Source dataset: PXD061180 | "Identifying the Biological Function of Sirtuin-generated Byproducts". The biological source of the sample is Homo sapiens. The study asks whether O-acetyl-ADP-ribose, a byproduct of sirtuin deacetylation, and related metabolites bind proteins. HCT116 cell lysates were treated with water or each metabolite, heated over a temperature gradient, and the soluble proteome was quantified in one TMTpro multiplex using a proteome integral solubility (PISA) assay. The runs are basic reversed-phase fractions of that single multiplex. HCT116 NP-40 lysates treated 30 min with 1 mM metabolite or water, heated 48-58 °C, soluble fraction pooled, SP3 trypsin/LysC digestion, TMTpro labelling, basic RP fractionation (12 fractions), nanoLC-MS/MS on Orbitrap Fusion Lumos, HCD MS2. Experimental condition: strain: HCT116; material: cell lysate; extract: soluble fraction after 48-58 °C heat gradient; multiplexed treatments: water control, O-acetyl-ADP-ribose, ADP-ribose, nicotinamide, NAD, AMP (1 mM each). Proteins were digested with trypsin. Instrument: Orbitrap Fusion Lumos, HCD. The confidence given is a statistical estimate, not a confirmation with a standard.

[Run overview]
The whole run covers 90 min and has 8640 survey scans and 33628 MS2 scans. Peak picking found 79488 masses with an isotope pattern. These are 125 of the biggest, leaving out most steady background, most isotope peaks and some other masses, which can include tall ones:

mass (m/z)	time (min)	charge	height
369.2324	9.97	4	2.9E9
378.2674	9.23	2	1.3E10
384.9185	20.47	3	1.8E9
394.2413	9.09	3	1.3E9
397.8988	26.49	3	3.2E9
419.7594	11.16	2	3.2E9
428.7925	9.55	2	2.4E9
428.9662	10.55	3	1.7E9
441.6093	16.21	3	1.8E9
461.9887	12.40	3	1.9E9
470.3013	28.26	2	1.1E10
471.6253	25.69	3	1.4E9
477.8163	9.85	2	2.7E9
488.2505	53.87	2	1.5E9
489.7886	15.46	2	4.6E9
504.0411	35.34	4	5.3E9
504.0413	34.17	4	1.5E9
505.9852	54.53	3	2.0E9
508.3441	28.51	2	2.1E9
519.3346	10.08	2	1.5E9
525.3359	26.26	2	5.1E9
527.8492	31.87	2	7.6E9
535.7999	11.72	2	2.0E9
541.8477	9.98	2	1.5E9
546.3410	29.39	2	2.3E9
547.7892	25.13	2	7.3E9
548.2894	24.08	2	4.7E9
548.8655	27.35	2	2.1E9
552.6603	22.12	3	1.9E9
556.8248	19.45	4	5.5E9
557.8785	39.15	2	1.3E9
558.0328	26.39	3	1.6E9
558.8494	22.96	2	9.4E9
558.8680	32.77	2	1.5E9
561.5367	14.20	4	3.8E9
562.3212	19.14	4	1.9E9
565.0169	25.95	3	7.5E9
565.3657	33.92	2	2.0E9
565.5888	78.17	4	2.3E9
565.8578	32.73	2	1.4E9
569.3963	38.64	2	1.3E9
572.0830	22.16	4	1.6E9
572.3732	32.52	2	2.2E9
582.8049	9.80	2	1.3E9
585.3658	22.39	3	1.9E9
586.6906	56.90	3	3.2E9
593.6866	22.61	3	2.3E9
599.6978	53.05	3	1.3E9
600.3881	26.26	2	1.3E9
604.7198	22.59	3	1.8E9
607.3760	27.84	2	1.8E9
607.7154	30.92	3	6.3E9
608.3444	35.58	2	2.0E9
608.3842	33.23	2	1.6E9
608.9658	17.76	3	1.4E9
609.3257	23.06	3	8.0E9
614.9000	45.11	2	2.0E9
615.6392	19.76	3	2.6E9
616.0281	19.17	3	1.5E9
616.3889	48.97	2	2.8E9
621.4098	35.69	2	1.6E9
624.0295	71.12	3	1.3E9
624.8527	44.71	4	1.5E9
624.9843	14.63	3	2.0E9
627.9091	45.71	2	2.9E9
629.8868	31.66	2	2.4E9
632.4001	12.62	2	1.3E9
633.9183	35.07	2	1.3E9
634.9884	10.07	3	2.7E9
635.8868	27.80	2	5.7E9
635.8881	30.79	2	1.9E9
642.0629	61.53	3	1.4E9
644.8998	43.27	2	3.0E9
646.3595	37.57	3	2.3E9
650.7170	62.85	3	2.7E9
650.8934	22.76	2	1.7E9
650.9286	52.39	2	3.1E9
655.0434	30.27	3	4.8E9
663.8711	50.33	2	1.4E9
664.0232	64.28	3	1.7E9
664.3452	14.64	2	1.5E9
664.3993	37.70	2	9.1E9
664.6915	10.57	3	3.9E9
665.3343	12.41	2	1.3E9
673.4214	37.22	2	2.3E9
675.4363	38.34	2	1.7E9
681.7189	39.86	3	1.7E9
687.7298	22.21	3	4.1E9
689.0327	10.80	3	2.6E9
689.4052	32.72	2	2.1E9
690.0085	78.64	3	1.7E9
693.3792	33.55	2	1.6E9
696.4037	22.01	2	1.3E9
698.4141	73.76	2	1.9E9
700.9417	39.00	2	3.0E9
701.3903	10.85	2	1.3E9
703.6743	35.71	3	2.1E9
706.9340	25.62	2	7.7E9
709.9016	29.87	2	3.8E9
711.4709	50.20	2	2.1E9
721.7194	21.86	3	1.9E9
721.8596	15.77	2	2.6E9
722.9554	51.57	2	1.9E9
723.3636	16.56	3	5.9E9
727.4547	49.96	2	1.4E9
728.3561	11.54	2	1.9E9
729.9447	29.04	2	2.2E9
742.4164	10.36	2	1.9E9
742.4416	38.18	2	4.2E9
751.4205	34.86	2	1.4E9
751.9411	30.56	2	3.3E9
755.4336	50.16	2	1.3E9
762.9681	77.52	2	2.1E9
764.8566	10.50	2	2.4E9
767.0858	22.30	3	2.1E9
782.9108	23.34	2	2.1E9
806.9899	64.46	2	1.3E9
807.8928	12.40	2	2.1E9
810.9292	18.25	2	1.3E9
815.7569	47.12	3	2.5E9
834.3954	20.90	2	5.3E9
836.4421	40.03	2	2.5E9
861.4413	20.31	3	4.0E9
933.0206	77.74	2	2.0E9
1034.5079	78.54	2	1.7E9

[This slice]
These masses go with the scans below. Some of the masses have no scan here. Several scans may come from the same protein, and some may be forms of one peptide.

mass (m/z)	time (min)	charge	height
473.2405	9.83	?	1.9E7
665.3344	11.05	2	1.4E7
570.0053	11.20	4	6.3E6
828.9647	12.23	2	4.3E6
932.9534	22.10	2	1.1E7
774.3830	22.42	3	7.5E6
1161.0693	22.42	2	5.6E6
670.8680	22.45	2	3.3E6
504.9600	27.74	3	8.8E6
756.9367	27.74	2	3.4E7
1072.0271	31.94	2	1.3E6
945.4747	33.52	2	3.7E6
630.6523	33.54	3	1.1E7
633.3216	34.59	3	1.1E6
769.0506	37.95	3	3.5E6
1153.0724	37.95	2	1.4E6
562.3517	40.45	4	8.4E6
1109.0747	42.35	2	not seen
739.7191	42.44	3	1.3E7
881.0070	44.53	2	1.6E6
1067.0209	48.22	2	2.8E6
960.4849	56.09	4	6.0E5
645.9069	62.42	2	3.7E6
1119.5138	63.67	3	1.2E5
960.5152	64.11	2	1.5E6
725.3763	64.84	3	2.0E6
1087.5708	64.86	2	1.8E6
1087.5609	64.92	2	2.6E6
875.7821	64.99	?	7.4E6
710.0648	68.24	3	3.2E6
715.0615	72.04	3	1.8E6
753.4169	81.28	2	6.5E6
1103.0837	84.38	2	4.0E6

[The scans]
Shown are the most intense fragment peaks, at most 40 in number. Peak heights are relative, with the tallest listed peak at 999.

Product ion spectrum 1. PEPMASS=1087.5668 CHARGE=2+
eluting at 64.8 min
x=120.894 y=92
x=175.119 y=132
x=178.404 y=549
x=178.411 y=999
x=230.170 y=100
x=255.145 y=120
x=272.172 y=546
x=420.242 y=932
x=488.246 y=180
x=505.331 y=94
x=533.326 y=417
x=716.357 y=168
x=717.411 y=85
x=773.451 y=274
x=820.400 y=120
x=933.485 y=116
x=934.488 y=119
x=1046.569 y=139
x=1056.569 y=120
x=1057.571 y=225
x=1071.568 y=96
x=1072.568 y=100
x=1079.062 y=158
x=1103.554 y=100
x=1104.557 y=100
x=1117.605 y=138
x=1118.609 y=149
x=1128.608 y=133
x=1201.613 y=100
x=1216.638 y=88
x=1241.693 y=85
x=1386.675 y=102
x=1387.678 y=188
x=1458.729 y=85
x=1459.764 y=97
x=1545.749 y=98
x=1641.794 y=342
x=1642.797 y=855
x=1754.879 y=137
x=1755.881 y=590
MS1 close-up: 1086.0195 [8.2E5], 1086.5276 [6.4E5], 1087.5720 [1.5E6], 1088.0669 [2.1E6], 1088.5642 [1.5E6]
Matched peaks: {"y1": 175.119, "y2": 272.172, "y4": 488.246, "y6": 716.357, "y9": 1071.568, "y12": 1386.675, "y15": 1641.794, "y16": 1754.879, "b1": 420.242, "b2": 533.326, "b4": 717.411, "b8": 1103.554, "b9": 1216.638, "y2-NH3": 255.145, "a2": 505.331, "y9 13C": 1072.568, "b8 13C": 1104.557}
Ranking:
  (+304.21)-DLPSAGEEILEVESEPR [very strong, 99%]
Source protein: Translation initiation factor IF-2, mitochondrial (MTIF2, P46199)

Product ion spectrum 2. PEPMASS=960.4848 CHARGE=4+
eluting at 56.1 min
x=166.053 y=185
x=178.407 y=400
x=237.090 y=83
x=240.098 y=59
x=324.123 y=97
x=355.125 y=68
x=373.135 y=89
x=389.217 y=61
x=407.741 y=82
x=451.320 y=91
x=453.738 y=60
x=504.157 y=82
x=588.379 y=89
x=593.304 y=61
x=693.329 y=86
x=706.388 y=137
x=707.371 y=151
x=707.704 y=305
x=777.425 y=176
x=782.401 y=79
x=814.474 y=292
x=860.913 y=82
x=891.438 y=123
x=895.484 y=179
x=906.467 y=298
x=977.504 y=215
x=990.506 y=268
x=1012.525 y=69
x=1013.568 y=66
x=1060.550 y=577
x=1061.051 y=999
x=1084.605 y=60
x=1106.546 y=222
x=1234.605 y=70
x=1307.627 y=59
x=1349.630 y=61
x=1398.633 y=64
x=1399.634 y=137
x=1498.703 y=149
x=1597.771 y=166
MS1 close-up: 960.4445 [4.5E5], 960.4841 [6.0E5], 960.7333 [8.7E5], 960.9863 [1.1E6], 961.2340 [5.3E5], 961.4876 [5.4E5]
Matched peaks: {"y1": 451.320, "y2": 588.379, "y4": 814.474, "y4++": 407.741, "y6": 1013.568, "y7": 1084.605, "y17++": 1060.550, "y17+++": 707.371, "b2": 593.304, "b3": 706.388, "b4": 777.425, "b5": 906.467, "b6": 977.504, "b7": 1106.546, "b8": 1234.605, "b9": 1349.630, "internal EQD-H2O": 355.125, "internal EQD": 373.135, "y17+++ 13C": 707.704, "y17++ 13C": 1061.051}
Ranking:
  (+304.21)-QC(+57.02)LAEAEQDEQLPPELQEEAAAAAQPEHK(+304.21) [very strong, 99%]
Source protein: HUWE1-associated protein modifying stress responses 1 (HAPSTR1, Q14CZ0)

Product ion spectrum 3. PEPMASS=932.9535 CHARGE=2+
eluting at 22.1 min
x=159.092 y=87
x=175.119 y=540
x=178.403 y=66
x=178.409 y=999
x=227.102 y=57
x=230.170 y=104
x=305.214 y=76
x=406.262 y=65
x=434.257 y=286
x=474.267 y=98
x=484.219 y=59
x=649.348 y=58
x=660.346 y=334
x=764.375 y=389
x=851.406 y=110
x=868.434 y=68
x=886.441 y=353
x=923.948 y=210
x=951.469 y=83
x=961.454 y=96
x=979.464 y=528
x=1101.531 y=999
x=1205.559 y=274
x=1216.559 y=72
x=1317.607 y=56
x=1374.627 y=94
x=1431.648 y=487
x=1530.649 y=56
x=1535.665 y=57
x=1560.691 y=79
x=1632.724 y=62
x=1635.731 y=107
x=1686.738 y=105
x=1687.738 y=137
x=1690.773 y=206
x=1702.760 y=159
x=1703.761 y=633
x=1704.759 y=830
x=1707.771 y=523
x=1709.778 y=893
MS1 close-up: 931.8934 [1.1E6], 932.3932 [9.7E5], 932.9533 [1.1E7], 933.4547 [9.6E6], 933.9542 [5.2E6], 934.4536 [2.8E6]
Matched peaks: {"y1": 175.119, "y4": 474.267, "y5": 660.346, "y7": 886.441, "y9": 1101.531, "y10": 1216.559, "y11": 1317.607, "y12": 1374.627, "y13": 1431.648, "b1": 434.257, "b4": 649.348, "b5": 764.375, "b6": 851.406, "b7": 979.464, "b9": 1205.559, "b13": 1690.773, "y7-H2O": 868.434, "b7-H2O": 961.454, "a1": 406.262, "a7": 951.469, "precursor-H2O++": 923.948, "internal PE": 227.102, "internal PEWA": 484.219, "imm(W)": 159.092, "cleaved tag": 305.214}
Ranking:
  (+304.21)-EGGTDSQPEWALDR [very strong, 99%]
Source protein: Transmembrane prolyl 4-hydroxylase (P4HTM, Q9NXG6)

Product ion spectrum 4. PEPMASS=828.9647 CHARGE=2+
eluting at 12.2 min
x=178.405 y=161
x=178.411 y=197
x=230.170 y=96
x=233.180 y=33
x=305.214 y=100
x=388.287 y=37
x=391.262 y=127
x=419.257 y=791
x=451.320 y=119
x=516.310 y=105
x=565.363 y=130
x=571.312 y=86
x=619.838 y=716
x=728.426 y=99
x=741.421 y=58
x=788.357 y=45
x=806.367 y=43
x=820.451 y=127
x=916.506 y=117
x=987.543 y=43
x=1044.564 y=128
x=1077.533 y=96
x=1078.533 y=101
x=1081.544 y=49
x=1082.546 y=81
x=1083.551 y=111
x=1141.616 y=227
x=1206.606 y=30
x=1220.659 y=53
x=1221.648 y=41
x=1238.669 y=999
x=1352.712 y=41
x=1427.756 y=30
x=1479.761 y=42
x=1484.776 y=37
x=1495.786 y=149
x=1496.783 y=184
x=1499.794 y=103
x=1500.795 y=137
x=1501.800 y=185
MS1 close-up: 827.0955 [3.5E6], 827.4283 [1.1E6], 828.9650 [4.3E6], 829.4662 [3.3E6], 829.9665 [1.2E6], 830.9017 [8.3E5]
Matched peaks: {"y1": 451.320, "y2": 565.363, "y3": 728.426, "y5": 916.506, "y6": 987.543, "y7": 1044.564, "y8": 1141.616, "y8++": 571.312, "y9": 1238.669, "y9++": 619.838, "b1": 419.257, "b2": 516.310, "b5": 741.421, "b9": 1206.606, "y9-H2O": 1220.659, "y9-NH3": 1221.648, "a1": 391.262, "precursor-NH3++": 820.451, "cleaved tag": 305.214}
Ranking:
  (+304.21)-NPPGASTYNK(+304.21) [very strong, 99%]
Source protein: Heterogeneous nuclear ribonucleoprotein U-like protein 1 (HNRNPUL1, Q9BUJ2)

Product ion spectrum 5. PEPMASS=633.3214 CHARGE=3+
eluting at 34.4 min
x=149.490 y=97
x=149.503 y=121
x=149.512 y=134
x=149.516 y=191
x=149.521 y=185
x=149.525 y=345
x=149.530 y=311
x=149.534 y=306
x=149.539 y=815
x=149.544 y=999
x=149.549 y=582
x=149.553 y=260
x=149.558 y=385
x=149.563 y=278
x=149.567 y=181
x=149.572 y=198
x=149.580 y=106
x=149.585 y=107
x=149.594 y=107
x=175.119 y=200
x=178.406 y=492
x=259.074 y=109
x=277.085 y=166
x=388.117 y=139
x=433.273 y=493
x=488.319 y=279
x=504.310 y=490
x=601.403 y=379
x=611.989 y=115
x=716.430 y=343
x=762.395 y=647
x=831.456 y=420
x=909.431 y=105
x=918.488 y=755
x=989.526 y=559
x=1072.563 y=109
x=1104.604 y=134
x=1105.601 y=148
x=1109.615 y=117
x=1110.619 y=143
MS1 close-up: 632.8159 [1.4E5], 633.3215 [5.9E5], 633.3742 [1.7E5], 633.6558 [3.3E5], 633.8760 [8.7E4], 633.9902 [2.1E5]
Matched peaks: {"y1": 175.119, "y4": 488.319, "y5": 601.403, "y6": 716.430, "y7": 831.456, "y8": 918.488, "y9": 989.526, "b1": 433.273, "b2": 504.310, "b4": 762.395, "b5": 909.431, "y10-CH4SO": 1072.563, "precursor-CH4SO+++": 611.989}
Ranking:
  (+304.21)-QAEEM(+15.99)ASDDLSLIR [very strong, 99%]
Source protein: Baculoviral IAP repeat-containing protein 2 (BIRC2, Q13490)

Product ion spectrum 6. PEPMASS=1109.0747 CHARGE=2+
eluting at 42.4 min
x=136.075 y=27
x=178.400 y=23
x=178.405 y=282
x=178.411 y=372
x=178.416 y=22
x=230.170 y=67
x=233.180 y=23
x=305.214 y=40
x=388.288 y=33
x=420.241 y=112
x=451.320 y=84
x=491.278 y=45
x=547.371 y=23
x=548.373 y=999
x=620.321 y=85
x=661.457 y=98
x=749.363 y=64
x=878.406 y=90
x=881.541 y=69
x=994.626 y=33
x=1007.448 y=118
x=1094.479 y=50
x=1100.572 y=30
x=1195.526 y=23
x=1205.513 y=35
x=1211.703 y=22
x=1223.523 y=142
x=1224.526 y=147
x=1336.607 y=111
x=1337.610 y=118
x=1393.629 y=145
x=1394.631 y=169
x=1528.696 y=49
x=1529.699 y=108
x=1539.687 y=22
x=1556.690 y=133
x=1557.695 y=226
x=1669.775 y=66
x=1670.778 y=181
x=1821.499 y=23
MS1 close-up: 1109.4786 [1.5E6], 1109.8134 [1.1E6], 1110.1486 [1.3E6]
Matched peaks: {"y1": 451.320, "y2": 548.373, "y3": 661.457, "y5": 881.541, "y6": 994.626, "b1": 420.241, "b2": 491.278, "b3": 620.321, "b4": 749.363, "b5": 878.406, "b6": 1007.448, "b7": 1094.479, "b8": 1223.523, "b9": 1336.607, "b10": 1393.629, "b11": 1556.690, "b12": 1669.775, "b8-H2O": 1205.513, "a8": 1195.526, "a11": 1528.696, "imm(Y)": 136.075, "cleaved tag": 305.214, "b8 13C": 1224.526, "b9 13C": 1337.610, "b10 13C": 1394.631, "b11 13C": 1557.695}
Ranking:
  (+304.21)-DAEEEESELGYIPK(+304.21) [very strong, 99%]
Source protein: YLP motif-containing protein 1 (YLPM1, P49750)

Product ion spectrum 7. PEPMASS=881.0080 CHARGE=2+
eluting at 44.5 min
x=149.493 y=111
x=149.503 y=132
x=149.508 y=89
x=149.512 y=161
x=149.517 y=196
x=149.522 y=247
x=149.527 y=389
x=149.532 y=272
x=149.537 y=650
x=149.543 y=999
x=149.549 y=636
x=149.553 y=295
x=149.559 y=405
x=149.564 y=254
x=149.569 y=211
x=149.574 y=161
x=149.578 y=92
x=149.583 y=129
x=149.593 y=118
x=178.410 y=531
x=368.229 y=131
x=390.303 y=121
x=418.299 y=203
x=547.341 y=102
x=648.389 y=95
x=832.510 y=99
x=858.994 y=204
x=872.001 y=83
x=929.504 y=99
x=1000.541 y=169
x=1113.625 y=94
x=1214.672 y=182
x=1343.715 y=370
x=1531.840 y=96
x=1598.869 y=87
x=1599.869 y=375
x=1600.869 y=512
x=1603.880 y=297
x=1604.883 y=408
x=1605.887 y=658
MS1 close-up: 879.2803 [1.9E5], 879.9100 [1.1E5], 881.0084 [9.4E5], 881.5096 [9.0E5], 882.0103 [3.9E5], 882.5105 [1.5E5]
Matched peaks: {"y9": 929.504, "y10": 1000.541, "y11": 1113.625, "y12": 1214.672, "y13": 1343.715, "b1": 418.299, "b2": 547.341, "b3": 648.389, "b5": 832.510, "y3-NH3": 368.229, "a1": 390.303, "precursor-H2O++": 872.001}
Ranking:
  (+304.21)-IETIAASSTPTPIR [strong, 90%]
Source protein: Arf-GAP with GTPase, ANK repeat and PH domain-containing protein 3 (AGAP3, Q96P47)

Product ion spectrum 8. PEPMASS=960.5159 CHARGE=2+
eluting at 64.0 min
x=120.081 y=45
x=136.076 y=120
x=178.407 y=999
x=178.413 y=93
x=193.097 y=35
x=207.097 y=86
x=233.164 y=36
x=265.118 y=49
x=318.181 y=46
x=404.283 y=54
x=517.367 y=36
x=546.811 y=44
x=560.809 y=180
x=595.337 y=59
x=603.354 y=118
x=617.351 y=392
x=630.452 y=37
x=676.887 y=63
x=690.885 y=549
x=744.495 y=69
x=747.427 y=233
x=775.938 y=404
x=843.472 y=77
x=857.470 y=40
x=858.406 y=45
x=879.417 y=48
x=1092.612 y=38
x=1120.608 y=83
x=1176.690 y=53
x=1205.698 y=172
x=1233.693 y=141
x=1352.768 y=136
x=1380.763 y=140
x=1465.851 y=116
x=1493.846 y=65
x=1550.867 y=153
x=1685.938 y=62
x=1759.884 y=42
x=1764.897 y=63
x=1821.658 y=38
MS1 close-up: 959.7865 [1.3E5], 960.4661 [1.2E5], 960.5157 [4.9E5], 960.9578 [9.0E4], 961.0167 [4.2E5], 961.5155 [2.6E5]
Matched peaks: {"y2": 207.097, "b7": 1120.608, "b7++": 560.809, "b8": 1233.693, "b8++": 617.351, "b9": 1380.763, "b9++": 690.885, "b10": 1493.846, "b10++": 747.427, "b11": 1550.867, "b11++": 775.938, "b12++": 857.470, "a7": 1092.612, "a8": 1205.698, "a9": 1352.768, "a10": 1465.851, "internal YT": 265.118, "internal FLG": 318.181, "imm(F)": 120.081, "imm(Y)": 136.076}
Ranking:
  (+304.21)-RPLTSC(+57.02)TIFLGYTS [strong, 85%]
  another sequence or form [very weak, 15%]
Source protein: Deoxyhypusine synthase (DHPS, P49366)

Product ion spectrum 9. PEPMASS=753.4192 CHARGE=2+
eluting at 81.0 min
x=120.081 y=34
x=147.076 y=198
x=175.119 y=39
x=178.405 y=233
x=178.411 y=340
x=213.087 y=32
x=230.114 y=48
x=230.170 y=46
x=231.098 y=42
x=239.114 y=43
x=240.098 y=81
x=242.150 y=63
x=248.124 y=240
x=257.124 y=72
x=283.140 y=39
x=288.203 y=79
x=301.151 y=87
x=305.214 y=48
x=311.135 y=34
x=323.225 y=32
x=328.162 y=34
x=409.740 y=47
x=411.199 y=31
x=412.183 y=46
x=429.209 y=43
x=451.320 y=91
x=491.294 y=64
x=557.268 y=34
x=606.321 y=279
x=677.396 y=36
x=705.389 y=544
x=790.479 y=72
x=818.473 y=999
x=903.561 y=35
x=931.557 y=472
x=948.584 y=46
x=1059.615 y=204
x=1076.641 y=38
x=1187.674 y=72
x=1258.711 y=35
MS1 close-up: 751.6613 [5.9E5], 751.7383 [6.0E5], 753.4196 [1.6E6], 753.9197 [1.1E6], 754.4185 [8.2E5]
Matched peaks: {"y1": 147.076, "y2": 248.124, "b1": 491.294, "b2": 606.321, "b3": 705.389, "b4": 818.473, "b5": 931.557, "b6": 1059.615, "b7": 1187.674, "b8": 1258.711, "y2-H2O": 230.114, "y2-NH3": 231.098, "y3-H2O": 301.151, "y4-H2O": 429.209, "y5-H2O": 557.268, "a3": 677.396, "a4": 790.479, "a5": 903.561, "internal IQ": 242.150, "internal QQ": 257.124, "internal QQA": 328.162, "cleaved tag": 305.214}
Ranking:
  (+304.21)-WDVLIQQATQ [very strong, 99%]
Source protein: Heterogeneous nuclear ribonucleoprotein U-like protein 1 (HNRNPUL1, Q9BUJ2)

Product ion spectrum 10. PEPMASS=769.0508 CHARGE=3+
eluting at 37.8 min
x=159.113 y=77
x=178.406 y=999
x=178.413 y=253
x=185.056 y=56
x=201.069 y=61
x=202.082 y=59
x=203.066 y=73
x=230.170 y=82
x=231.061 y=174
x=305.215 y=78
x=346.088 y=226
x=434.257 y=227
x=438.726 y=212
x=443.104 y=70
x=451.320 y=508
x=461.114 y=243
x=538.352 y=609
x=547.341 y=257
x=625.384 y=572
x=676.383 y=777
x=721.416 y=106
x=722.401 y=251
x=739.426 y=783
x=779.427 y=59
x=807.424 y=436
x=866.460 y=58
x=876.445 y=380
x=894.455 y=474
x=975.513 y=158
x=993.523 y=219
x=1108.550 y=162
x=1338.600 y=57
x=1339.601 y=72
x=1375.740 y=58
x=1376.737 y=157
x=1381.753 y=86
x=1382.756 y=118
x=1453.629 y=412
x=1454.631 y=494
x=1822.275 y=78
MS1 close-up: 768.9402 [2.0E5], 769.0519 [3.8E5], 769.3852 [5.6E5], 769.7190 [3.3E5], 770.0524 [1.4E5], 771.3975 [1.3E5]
Matched peaks: {"y1": 451.320, "y2": 538.352, "y3": 625.384, "y4": 739.426, "b1": 434.257, "b2": 547.341, "b3": 676.383, "b4": 807.424, "b5": 894.455, "b6": 993.523, "b7": 1108.550, "b9": 1338.600, "b10": 1453.629, "y4-H2O": 721.416, "y4-NH3": 722.401, "b5-H2O": 876.445, "b6-H2O": 975.513, "a4": 779.427, "a5": 866.460, "internal NS": 202.082, "internal DD-CO": 203.066, "internal DD": 231.061, "internal DDD": 346.088, "internal DDDD": 461.114, "cleaved tag": 305.215, "b9 13C": 1339.601, "b10 13C": 1454.631}
Ranking:
  (+304.21)-EIEMSVDDDDINSSK(+304.21) [very strong, 99%]
Source protein: Anillin (ANLN, Q9NQW6)

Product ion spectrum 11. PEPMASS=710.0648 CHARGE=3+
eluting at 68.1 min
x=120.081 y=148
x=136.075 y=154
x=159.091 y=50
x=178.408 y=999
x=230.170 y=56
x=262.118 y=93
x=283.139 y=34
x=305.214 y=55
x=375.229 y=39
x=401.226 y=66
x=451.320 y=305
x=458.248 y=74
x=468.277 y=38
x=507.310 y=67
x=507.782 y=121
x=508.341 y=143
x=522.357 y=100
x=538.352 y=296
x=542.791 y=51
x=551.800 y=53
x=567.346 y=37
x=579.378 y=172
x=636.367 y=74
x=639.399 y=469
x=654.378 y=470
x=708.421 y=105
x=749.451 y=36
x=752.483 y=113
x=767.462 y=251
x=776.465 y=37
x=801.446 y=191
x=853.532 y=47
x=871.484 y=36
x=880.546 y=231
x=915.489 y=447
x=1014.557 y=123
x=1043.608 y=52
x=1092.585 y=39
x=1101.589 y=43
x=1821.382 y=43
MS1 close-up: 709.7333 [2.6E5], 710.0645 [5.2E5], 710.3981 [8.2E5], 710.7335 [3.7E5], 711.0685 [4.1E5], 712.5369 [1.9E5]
Matched peaks: {"y1": 451.320, "y2": 538.352, "y3": 639.399, "y4": 752.483, "y5": 853.532, "b2": 507.310, "b3": 654.378, "b4": 801.446, "b5": 915.489, "b6": 1014.557, "b7": 1101.589, "b3-H2O": 636.367, "internal FN": 262.118, "imm(F)": 120.081, "cleaved tag": 305.214}
Ranking:
  (+304.21)-TTFFNVSSSTLTSK(+304.21) [very strong, 99%]
Source protein: Katanin p60 ATPase-containing subunit A1 (KATNA1, O75449) (or a close relative)

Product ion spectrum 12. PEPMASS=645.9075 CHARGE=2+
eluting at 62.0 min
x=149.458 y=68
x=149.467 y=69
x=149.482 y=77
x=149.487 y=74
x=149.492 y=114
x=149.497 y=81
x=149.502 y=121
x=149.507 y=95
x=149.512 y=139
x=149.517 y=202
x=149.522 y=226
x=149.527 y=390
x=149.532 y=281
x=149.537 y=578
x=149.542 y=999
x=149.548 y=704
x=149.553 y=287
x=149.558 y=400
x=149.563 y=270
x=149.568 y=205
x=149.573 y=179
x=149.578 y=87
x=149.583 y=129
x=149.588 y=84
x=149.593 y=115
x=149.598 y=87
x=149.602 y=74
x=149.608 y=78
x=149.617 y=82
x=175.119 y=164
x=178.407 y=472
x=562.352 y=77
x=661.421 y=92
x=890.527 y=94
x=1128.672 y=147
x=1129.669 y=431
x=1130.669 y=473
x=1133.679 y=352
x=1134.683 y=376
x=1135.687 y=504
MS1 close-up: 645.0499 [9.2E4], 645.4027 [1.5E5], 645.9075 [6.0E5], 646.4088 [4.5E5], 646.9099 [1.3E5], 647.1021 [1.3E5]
Matched peaks: {"y1": 175.119, "b3": 562.352, "b4": 661.421, "b6": 890.527}
Ranking:
  (+304.21)-SGLVTQLLR [weak, 60%]
  (+304.21)-LSGNLTLLR [very weak, 10%]
  another sequence or form [very weak, 30%]
Different peptides fit this precursor.
Source protein: 26S proteasome non-ATPase regulatory subunit 5 (PSMD5, Q16401), if the peptide is right

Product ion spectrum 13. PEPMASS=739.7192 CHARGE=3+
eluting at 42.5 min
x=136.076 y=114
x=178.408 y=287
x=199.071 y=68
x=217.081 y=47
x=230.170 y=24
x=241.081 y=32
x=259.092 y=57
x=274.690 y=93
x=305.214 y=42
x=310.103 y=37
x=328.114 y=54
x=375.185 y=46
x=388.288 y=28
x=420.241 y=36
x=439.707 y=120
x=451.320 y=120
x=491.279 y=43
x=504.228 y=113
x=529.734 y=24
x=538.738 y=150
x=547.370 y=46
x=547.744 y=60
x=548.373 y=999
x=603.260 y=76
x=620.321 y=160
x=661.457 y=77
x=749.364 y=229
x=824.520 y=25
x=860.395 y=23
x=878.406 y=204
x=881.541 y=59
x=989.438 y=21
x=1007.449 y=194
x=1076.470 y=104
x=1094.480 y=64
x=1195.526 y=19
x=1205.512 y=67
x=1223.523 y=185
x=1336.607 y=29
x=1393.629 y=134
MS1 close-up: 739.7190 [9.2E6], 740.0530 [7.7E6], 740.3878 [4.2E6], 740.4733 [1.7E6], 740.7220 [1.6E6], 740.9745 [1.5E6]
Same neutral mass as scan 6, at another charge and at about the same time. The peaks in common include scan 6's b7, b8, b9, b10, y1, y2, y3 and y5.
Matched peaks: {"y1": 451.320, "y2": 548.373, "y2++": 274.690, "y3": 661.457, "y4": 824.520, "y5": 881.541, "b1": 420.241, "b2": 491.279, "b3": 620.321, "b4": 749.364, "b5": 878.406, "b6": 1007.449, "b7": 1094.480, "b8": 1223.523, "b9": 1336.607, "b10": 1393.629, "b5-H2O": 860.395, "b6-H2O": 989.438, "b7-H2O": 1076.470, "b8-H2O": 1205.512, "a8": 1195.526, "internal ES-H2O": 199.071, "internal ES": 217.081, "internal EE-H2O": 241.081, "internal EE": 259.092, "imm(Y)": 136.076, "cleaved tag": 305.214}
Ranking:
  (+304.21)-DAEEEESELGYIPK(+304.21) [very strong, 99%]
Source protein: YLP motif-containing protein 1 (YLPM1, P49750)

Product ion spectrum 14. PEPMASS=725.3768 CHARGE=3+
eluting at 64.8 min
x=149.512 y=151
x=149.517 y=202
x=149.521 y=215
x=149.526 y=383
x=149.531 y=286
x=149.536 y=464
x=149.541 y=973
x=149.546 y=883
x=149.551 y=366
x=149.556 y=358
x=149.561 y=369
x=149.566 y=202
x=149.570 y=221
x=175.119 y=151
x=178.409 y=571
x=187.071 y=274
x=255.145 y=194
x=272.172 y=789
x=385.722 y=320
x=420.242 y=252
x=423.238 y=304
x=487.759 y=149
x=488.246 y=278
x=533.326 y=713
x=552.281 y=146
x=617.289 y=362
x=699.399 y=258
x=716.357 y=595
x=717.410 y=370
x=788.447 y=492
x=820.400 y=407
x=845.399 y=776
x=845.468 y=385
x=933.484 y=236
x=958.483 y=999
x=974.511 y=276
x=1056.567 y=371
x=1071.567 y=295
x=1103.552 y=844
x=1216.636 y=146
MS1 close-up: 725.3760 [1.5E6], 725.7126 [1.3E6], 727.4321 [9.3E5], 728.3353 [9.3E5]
Same neutral mass as scan 1, in a different charge state and at about the same time. The peaks in common include that scan's b4, b8, b9, y1, y2, y4, y6 and y9.
Matched peaks: {"y1": 175.119, "y2": 272.172, "y4": 488.246, "y5": 617.289, "y6": 716.357, "y7": 845.399, "y8": 958.483, "y9": 1071.567, "b1": 420.242, "b2": 533.326, "b4": 717.410, "b5": 788.447, "b6": 845.468, "b7": 974.511, "b8": 1103.552, "b9": 1216.636, "y2-NH3": 255.145, "b4-H2O": 699.399, "internal GE": 187.071}
Ranking:
  (+304.21)-DLPSAGEEILEVESEPR [very strong, 99%]
Source protein: Translation initiation factor IF-2, mitochondrial (MTIF2, P46199)

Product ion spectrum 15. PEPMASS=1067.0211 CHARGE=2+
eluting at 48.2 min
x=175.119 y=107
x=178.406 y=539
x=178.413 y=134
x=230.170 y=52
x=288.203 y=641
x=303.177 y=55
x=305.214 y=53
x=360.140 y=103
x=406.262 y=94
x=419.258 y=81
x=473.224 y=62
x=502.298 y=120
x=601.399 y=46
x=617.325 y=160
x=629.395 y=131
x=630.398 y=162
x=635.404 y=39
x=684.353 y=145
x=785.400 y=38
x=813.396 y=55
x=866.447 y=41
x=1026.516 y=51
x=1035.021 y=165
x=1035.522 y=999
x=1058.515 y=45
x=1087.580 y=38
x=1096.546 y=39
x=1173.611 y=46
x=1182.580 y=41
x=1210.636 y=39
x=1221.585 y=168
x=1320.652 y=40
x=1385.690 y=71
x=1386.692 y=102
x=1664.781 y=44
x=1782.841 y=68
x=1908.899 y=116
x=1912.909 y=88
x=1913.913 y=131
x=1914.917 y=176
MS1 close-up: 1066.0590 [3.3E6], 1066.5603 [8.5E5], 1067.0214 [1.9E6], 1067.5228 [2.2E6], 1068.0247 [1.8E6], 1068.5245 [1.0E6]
Matched peaks: {"y1": 175.119, "y2": 288.203, "y4": 502.298, "y5": 617.325, "y10": 1173.611, "y11": 1320.652, "b1": 406.262, "b3": 684.353, "b4": 813.396, "y12-CH4SO": 1385.690, "b7-CH4SO": 1096.546, "a4": 785.400, "precursor-CH4SO++": 1035.021, "precursor-NH3++": 1058.515, "cleaved tag": 305.214, "y12-CH4SO 13C": 1386.692}
Ranking:
  (+304.21)-TYDEM(+15.99)SLIQDDVDLR [very strong, 99%]
Source protein: Transmembrane prolyl 4-hydroxylase (P4HTM, Q9NXG6)

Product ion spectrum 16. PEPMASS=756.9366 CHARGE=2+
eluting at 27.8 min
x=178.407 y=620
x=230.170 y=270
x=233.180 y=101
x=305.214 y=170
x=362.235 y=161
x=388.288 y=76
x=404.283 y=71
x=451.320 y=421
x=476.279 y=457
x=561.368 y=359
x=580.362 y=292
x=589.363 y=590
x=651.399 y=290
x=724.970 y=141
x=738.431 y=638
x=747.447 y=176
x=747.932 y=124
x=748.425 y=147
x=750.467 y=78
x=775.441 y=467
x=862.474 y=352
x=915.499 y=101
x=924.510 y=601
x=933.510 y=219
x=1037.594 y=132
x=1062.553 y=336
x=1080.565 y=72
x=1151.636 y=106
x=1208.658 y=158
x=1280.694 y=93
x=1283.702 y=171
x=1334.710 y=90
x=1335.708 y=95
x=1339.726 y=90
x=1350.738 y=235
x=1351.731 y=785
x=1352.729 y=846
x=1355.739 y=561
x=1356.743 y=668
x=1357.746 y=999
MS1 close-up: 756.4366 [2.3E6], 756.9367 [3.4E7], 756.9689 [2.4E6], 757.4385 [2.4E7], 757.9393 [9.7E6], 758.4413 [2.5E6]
Matched peaks: {"y1": 451.320, "y2": 580.362, "y3": 651.399, "y4": 738.431, "y5": 924.510, "y6": 1037.594, "y7": 1151.636, "b1": 362.235, "b2": 476.279, "b3": 589.363, "b4": 775.441, "b5": 862.474, "b6": 933.510, "b7": 1062.553, "b6-H2O": 915.499, "a3": 561.368, "a4": 747.447, "precursor-H2O++": 747.932, "precursor-NH3++": 748.425, "cleaved tag": 305.214}
Ranking:
  (+304.21)-GNIWSAEK(+304.21) [very strong, 99%]
Source protein: Anillin (ANLN, Q9NQW6)

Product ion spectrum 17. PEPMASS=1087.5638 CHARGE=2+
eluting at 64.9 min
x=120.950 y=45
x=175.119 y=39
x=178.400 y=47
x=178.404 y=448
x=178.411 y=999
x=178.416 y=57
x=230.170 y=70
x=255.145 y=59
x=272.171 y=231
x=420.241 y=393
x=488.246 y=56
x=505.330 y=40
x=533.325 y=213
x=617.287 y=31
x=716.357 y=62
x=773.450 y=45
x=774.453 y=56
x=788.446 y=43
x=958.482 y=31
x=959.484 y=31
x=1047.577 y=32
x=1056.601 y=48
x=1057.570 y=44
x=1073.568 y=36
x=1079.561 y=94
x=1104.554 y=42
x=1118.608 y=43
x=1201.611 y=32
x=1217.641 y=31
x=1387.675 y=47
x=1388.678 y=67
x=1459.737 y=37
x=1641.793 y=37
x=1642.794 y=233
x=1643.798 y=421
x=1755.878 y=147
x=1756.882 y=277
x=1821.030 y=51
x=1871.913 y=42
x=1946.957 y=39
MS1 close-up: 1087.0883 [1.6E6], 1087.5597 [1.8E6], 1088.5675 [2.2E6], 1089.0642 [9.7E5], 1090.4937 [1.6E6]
The same neutral mass as scan 14, at another charge and at about the same time. Shared peaks include scan 14's b2, b5, y1, y2, y4, y5, y6 and y8.
Matched peaks: {"y1": 175.119, "y2": 272.171, "y4": 488.246, "y5": 617.287, "y6": 716.357, "y8": 958.482, "y15": 1641.793, "b1": 420.241, "b2": 533.325, "b5": 788.446, "y2-NH3": 255.145, "a2": 505.330, "y8 13C": 959.484}
Ranking:
  (+304.21)-DLPSAGEEILEVESEPR [very strong, 99%]
Source protein: Translation initiation factor IF-2, mitochondrial (MTIF2, P46199)

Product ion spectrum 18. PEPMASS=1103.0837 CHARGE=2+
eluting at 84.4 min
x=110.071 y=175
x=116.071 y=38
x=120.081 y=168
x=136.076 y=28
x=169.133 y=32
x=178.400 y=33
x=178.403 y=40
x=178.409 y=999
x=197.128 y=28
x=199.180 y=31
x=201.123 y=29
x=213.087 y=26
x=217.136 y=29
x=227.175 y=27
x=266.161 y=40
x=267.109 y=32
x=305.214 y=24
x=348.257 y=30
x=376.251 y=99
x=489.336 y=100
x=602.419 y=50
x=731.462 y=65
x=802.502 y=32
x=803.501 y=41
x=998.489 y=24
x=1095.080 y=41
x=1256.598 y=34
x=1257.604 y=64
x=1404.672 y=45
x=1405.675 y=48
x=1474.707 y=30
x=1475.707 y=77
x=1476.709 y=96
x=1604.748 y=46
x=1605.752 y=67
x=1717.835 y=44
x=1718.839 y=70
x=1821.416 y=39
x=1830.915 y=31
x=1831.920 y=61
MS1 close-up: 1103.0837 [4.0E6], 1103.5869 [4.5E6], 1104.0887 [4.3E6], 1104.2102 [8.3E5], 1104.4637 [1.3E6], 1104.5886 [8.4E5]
Matched peaks: {"y12": 1256.598, "y14": 1474.707, "b1": 376.251, "b2": 489.336, "b3": 602.419, "b4": 731.462, "b5": 802.502, "a1": 348.257, "imm(F)": 120.081, "cleaved tag": 305.214}
Ranking:
  (+304.21)-ALLEAFGTTGFQATNFGR [strong, 90%]
Source protein: Deoxyhypusine synthase (DHPS, P49366)

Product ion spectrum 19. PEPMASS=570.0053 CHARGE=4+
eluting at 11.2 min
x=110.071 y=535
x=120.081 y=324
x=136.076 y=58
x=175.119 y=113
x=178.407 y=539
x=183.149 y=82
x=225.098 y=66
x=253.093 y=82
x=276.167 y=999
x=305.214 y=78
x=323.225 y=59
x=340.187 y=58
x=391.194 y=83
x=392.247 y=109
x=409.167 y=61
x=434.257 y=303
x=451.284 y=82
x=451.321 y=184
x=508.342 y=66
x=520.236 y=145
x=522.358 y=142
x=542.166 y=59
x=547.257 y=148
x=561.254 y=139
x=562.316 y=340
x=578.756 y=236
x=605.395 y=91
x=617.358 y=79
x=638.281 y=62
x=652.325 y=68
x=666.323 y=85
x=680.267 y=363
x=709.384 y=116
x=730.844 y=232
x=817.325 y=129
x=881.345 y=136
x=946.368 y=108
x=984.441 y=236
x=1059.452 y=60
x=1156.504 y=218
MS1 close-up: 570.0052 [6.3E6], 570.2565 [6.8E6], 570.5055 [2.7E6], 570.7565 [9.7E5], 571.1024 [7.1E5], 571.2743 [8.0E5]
Matched peaks: {"y1": 175.119, "y2": 276.167, "y3": 391.194, "y4": 520.236, "y5": 680.267, "y6": 817.325, "y6++": 409.167, "y7": 946.368, "y8": 1059.452, "y9": 1156.504, "y9++": 578.756, "b1": 434.257, "b2": 562.316, "b3": 709.384, "b5": 984.441, "b6++": 561.254, "b8++": 666.323, "b9++": 730.844, "y10-H2O++": 638.281, "internal DH-CO": 225.098, "internal DH": 253.093, "internal PLE": 340.187, "internal HC(+57.02)ED": 542.166, "imm(H)": 110.071, "imm(F)": 120.081, "cleaved tag": 305.214}
Ranking:
  (+304.21)-EQFC(+57.02)DHPLEHC(+57.02)EDTR [very strong, 99%]
Source protein: Ankyrin repeat and SOCS box protein 1 (ASB1, Q9Y576)

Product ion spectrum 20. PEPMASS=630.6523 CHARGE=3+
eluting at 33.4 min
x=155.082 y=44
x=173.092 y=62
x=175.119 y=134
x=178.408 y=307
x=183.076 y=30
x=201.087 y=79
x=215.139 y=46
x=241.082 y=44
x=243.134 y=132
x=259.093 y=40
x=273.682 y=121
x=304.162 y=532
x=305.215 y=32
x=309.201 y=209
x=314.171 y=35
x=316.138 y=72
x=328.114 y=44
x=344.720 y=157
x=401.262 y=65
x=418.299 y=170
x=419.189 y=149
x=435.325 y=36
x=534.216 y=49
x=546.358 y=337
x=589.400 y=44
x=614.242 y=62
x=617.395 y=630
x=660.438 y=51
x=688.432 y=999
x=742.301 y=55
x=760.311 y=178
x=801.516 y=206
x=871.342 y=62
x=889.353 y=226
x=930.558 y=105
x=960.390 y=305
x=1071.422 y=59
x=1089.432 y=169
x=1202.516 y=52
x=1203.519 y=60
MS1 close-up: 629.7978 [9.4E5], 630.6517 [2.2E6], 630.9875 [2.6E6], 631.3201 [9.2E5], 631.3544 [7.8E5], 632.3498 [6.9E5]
Matched peaks: {"y1": 175.119, "y2": 304.162, "y3": 419.189, "y4": 534.216, "y5++": 316.138, "y6": 760.311, "y7": 889.353, "y8": 960.390, "y9": 1089.432, "y10": 1202.516, "b1": 418.299, "b2": 546.358, "b3": 617.395, "b4": 688.432, "b5": 801.516, "b6": 930.558, "y5-NH3": 614.242, "y6-H2O": 742.301, "y7-H2O": 871.342, "y9-H2O": 1071.422, "a3": 589.400, "a4": 660.438, "internal EA-CO": 173.092, "internal EA-H2O": 183.076, "internal EA": 201.087, "internal LE-CO": 215.139, "internal EE-H2O": 241.082, "internal LE": 243.134, "internal EE": 259.093, "internal ALE": 314.171, "internal PDD": 328.114, "cleaved tag": 305.215, "y10 13C": 1203.519}
Ranking:
  (+304.21)-LQAALEAEEPDDER [very strong, 99%]
Source protein: Heterogeneous nuclear ribonucleoprotein U-like protein 1 (HNRNPUL1, Q9BUJ2)

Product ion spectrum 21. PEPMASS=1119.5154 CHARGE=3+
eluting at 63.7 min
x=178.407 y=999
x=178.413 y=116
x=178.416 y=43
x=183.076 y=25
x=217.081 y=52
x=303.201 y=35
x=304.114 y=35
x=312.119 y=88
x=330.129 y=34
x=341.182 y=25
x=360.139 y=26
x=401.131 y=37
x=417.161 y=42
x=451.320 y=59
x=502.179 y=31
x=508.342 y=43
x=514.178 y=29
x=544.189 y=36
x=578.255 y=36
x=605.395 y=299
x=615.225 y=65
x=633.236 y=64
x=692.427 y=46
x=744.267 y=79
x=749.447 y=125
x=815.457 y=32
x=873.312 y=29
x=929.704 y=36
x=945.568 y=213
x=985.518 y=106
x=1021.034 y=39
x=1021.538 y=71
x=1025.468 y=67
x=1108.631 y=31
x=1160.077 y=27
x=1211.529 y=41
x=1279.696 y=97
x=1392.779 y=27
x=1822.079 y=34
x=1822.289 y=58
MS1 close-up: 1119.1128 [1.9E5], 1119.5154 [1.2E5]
Matched peaks: {"y1": 451.320, "y2": 508.342, "y3": 605.395, "y3++": 303.201, "y4": 692.427, "y5": 749.447, "y7": 945.568, "y8": 1108.631, "y11": 1279.696, "y12": 1392.779, "y17++": 985.518, "y18++": 1021.034, "y20++": 1160.077, "b3": 330.129, "b4": 417.161, "b6": 633.236, "b2-H2O": 183.076, "b3-H2O": 312.119, "b5-H2O": 514.178, "b6-H2O": 615.225, "b7-H2O": 744.267, "b8-H2O": 873.312, "internal SE": 217.081, "internal SES": 304.114, "internal PVGS": 341.182, "internal TEE": 360.139, "internal PEDVH": 578.255, "y18++ 13C": 1021.538}
Ranking:
  (+42.01)-ASESDTEEFYDAPEDVHLGGGYPVGSPGK(+304.21) [very strong, 99%]
Source protein: WD repeat-containing protein 44 (WDR44, Q5JSH3)

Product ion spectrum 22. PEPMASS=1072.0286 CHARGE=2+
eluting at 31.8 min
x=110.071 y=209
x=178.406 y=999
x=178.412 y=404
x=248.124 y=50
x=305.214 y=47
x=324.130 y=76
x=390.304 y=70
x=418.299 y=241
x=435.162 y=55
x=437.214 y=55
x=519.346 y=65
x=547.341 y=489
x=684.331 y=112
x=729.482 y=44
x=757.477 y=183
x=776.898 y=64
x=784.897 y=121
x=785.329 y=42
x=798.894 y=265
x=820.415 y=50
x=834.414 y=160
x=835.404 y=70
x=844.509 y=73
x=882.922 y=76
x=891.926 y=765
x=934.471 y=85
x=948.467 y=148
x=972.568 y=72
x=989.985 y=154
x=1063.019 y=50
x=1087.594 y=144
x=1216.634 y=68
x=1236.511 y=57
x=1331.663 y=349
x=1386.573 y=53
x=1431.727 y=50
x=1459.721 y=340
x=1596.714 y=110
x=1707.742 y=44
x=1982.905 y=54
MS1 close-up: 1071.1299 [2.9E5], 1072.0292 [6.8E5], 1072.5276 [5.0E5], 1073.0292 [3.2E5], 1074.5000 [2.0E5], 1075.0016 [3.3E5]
Matched peaks: {"y2": 248.124, "y6": 684.331, "y12": 1386.573, "y14": 1596.714, "b1": 418.299, "b2": 547.341, "b4": 757.477, "b5": 844.509, "b6": 972.568, "b7": 1087.594, "b8": 1216.634, "b9": 1331.663, "b10": 1459.721, "b11++": 798.894, "b12++": 834.414, "b13++": 891.926, "b14++": 948.467, "y15-H2O": 1707.742, "b13-H2O++": 882.922, "b15-H2O++": 989.985, "a1": 390.304, "a2": 519.346, "a4": 729.482, "a10": 1431.727, "precursor-H2O++": 1063.019, "internal HAD": 324.130, "internal HADL": 437.214, "imm(H)": 110.071, "cleaved tag": 305.214}
Ranking:
  (+304.21)-LEPLSQDEDQHADLTQ [very strong, 99%]
Source protein: Deoxyhypusine synthase (DHPS, P49366)

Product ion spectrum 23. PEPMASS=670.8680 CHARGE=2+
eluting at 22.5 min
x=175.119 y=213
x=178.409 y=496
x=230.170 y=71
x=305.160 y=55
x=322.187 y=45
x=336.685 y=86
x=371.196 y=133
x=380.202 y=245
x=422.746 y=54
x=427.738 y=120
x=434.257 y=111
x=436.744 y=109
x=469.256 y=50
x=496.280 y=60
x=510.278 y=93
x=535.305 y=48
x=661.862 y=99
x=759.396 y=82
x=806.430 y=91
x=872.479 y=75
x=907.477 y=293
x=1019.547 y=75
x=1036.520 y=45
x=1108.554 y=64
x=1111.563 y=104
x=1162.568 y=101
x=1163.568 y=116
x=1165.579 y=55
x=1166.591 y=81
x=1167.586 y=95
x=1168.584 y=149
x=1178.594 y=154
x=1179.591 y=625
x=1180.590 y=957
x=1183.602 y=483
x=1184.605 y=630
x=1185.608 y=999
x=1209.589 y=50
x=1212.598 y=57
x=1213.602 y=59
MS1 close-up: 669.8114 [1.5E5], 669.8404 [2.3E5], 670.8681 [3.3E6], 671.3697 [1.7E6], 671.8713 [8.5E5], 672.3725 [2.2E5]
Matched peaks: {"y1": 175.119, "y2": 322.187, "y3": 469.256, "y6": 806.430, "y7": 907.477, "b1": 434.257, "b2": 535.305, "b4": 759.396, "b4++": 380.202, "b5": 872.479, "b5++": 436.744, "b6": 1019.547, "b6++": 510.278, "y2-NH3": 305.160, "b4-H2O++": 371.196, "b5-H2O++": 427.738, "precursor-H2O++": 661.862}
Ranking:
  (+304.21)-ETHSLFFR [very strong, 99%]
Source protein: Dolichyl-diphosphooligosaccharide--protein glycosyltransferase 48 kDa subunit (DDOST, P39656)

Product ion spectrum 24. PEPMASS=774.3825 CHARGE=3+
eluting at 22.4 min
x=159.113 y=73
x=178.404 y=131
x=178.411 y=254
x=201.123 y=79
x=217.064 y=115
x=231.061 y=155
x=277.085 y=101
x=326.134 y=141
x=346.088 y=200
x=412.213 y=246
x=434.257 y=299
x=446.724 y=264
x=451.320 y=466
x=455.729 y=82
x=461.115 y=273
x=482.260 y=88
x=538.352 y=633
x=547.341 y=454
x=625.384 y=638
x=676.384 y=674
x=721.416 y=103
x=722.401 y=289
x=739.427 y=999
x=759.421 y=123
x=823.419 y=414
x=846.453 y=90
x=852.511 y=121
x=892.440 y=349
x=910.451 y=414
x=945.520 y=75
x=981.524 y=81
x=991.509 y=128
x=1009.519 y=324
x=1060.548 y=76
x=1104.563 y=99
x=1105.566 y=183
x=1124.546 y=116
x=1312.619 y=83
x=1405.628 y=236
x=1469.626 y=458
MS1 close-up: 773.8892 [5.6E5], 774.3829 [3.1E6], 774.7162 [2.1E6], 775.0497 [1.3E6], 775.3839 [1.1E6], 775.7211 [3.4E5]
Against scan 10, this peptide measures about 16.00 Da heavier. Recurring here: that scan's b1, b2, b3, y1, y2, y3 and y4. Shifted by that mass: scan 10's b4 to 823.419, b5 to 910.451, b6 to 1009.519, b7 to 1124.546, b10 to 1469.626.
Matched peaks: {"y1": 451.320, "y2": 538.352, "y3": 625.384, "y4": 739.427, "y5": 852.511, "y9": 1312.619, "b1": 434.257, "b2": 547.341, "b3": 676.384, "b4": 823.419, "b5": 910.451, "b6": 1009.519, "b7": 1124.546, "b10": 1469.626, "y4-H2O": 721.416, "y4-NH3": 722.401, "b4-CH4SO": 759.421, "b5-CH4SO": 846.453, "b5-H2O": 892.440, "b6-CH4SO": 945.520, "b6-H2O": 991.509, "b7-CH4SO": 1060.548, "b10-CH4SO": 1405.628, "a6": 981.524, "internal DD": 231.061, "internal EM(+15.99)": 277.085, "internal DDD": 346.088, "internal DDDD": 461.115}
Ranking:
  (+304.21)-EIEM(+15.99)SVDDDDINSSK(+304.21) [very strong, 99%]
Source protein: Anillin (ANLN, Q9NQW6)

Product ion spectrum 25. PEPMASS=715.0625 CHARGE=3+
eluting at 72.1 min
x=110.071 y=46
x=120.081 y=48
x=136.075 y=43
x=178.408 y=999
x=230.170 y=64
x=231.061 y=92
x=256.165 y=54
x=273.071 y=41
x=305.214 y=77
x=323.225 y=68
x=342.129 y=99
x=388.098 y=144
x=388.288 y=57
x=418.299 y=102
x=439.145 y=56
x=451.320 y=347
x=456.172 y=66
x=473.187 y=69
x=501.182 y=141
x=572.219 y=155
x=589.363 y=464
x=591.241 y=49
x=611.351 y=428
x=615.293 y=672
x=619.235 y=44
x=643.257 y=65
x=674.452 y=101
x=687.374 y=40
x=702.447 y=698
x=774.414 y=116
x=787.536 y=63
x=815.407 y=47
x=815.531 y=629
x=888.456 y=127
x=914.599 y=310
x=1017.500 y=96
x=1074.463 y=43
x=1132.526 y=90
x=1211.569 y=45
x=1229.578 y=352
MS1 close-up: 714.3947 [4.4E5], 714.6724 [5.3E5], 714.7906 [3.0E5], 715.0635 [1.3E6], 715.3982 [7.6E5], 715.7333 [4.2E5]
Matched peaks: {"y1": 451.320, "y2": 611.351, "y3": 774.414, "y4": 888.456, "y5": 1017.500, "y6": 1132.526, "y7": 1229.578, "y7++": 615.293, "b1": 418.299, "b3": 589.363, "b4": 702.447, "b5": 815.531, "b6": 914.599, "y7-H2O": 1211.569, "a4": 674.452, "a5": 787.536, "internal PN(+0.98)E": 342.129, "internal PN(+0.98)EN": 456.172, "internal PN(+0.98)ENY": 619.235, "imm(Y)": 136.075, "cleaved tag": 305.214}
Ranking:
  (+304.21)-IGNLLVPN(+0.98)ENYC(+57.02)K(+304.21) [very strong, 99%]
Source protein: Deoxyhypusine synthase (DHPS, P49366)

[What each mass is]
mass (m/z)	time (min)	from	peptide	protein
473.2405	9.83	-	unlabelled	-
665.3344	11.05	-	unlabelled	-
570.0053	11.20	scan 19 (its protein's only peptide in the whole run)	(+304.21)-EQFC(+57.02)DHPLEHC(+57.02)EDTR	ASB1 (rests on one peptide)
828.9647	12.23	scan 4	(+304.21)-NPPGASTYNK(+304.21)	HNRNPUL1
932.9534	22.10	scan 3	(+304.21)-EGGTDSQPEWALDR	P4HTM
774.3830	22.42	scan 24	(+304.21)-EIEM(+15.99)SVDDDDINSSK(+304.21)	ANLN
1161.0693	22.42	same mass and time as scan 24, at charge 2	(+304.21)-EIEM(+15.99)SVDDDDINSSK(+304.21)	ANLN
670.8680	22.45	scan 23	(+304.21)-ETHSLFFR	DDOST
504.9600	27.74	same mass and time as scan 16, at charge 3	(+304.21)-GNIWSAEK(+304.21)	ANLN
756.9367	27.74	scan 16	(+304.21)-GNIWSAEK(+304.21)	ANLN
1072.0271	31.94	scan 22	(+304.21)-LEPLSQDEDQHADLTQ	DHPS
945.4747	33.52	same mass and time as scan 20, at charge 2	(+304.21)-LQAALEAEEPDDER	HNRNPUL1
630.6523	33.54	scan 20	(+304.21)-LQAALEAEEPDDER	HNRNPUL1
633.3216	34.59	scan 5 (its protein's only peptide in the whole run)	(+304.21)-QAEEM(+15.99)ASDDLSLIR	BIRC2 (rests on one peptide)
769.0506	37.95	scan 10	(+304.21)-EIEMSVDDDDINSSK(+304.21)	ANLN
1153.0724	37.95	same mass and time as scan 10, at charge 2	(+304.21)-EIEMSVDDDDINSSK(+304.21)	ANLN
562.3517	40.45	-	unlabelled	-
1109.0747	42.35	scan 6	(+304.21)-DAEEEESELGYIPK(+304.21)	YLPM1
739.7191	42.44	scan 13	(+304.21)-DAEEEESELGYIPK(+304.21)	YLPM1
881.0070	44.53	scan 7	(+304.21)-IETIAASSTPTPIR	AGAP3
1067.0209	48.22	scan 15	(+304.21)-TYDEM(+15.99)SLIQDDVDLR	P4HTM
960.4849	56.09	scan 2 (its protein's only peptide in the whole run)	(+304.21)-QC(+57.02)LAEAEQDEQLPPELQEEAAAAAQPEHK(+304.21)	HAPSTR1 (rests on one peptide)
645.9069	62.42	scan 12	(+304.21)-SGLVTQLLR (uncertain)	PSMD5, if the peptide is right
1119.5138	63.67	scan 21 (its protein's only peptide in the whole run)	(+42.01)-ASESDTEEFYDAPEDVHLGGGYPVGSPGK(+304.21)	WDR44 (rests on one peptide)
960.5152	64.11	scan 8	(+304.21)-RPLTSC(+57.02)TIFLGYTS	DHPS
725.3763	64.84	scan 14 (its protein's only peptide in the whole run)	(+304.21)-DLPSAGEEILEVESEPR	MTIF2 (rests on one peptide)
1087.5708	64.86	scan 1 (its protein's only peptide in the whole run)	(+304.21)-DLPSAGEEILEVESEPR	MTIF2 (rests on one peptide)
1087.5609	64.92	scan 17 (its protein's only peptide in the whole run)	(+304.21)-DLPSAGEEILEVESEPR	MTIF2 (rests on one peptide)
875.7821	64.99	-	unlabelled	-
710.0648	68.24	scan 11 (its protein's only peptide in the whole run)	(+304.21)-TTFFNVSSSTLTSK(+304.21)	KATNA1 (or a close relative) (rests on one peptide)
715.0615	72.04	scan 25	(+304.21)-IGNLLVPN(+0.98)ENYC(+57.02)K(+304.21)	DHPS
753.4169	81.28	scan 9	(+304.21)-WDVLIQQATQ	HNRNPUL1
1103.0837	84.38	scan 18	(+304.21)-ALLEAFGTTGFQATNFGR	DHPS

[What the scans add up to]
- Scans 3 and 15: 2 peptides of Transmembrane prolyl 4-hydroxylase (P4HTM, Q9NXG6). These scans cover residues 384-398 and 480-493 of its 502 residues.
- Scans 4, 9 and 20: 3 peptides of Heterogeneous nuclear ribonucleoprotein U-like protein 1 (HNRNPUL1, Q9BUJ2). These scans cover residues 33-46, 477-486 and 722-731 of its 856 residues.
- Scans 8, 18, 22 and 25: 4 peptides of Deoxyhypusine synthase (DHPS, P49366). These scans cover residues 44-61, 74-89, 92-105 and 166-178 of its 369 residues.
- Scans 10, 16 and 24: 2 peptides of Anillin (ANLN, Q9NQW6). These scans cover residues 445-452 and 549-563 of its 1124 residues.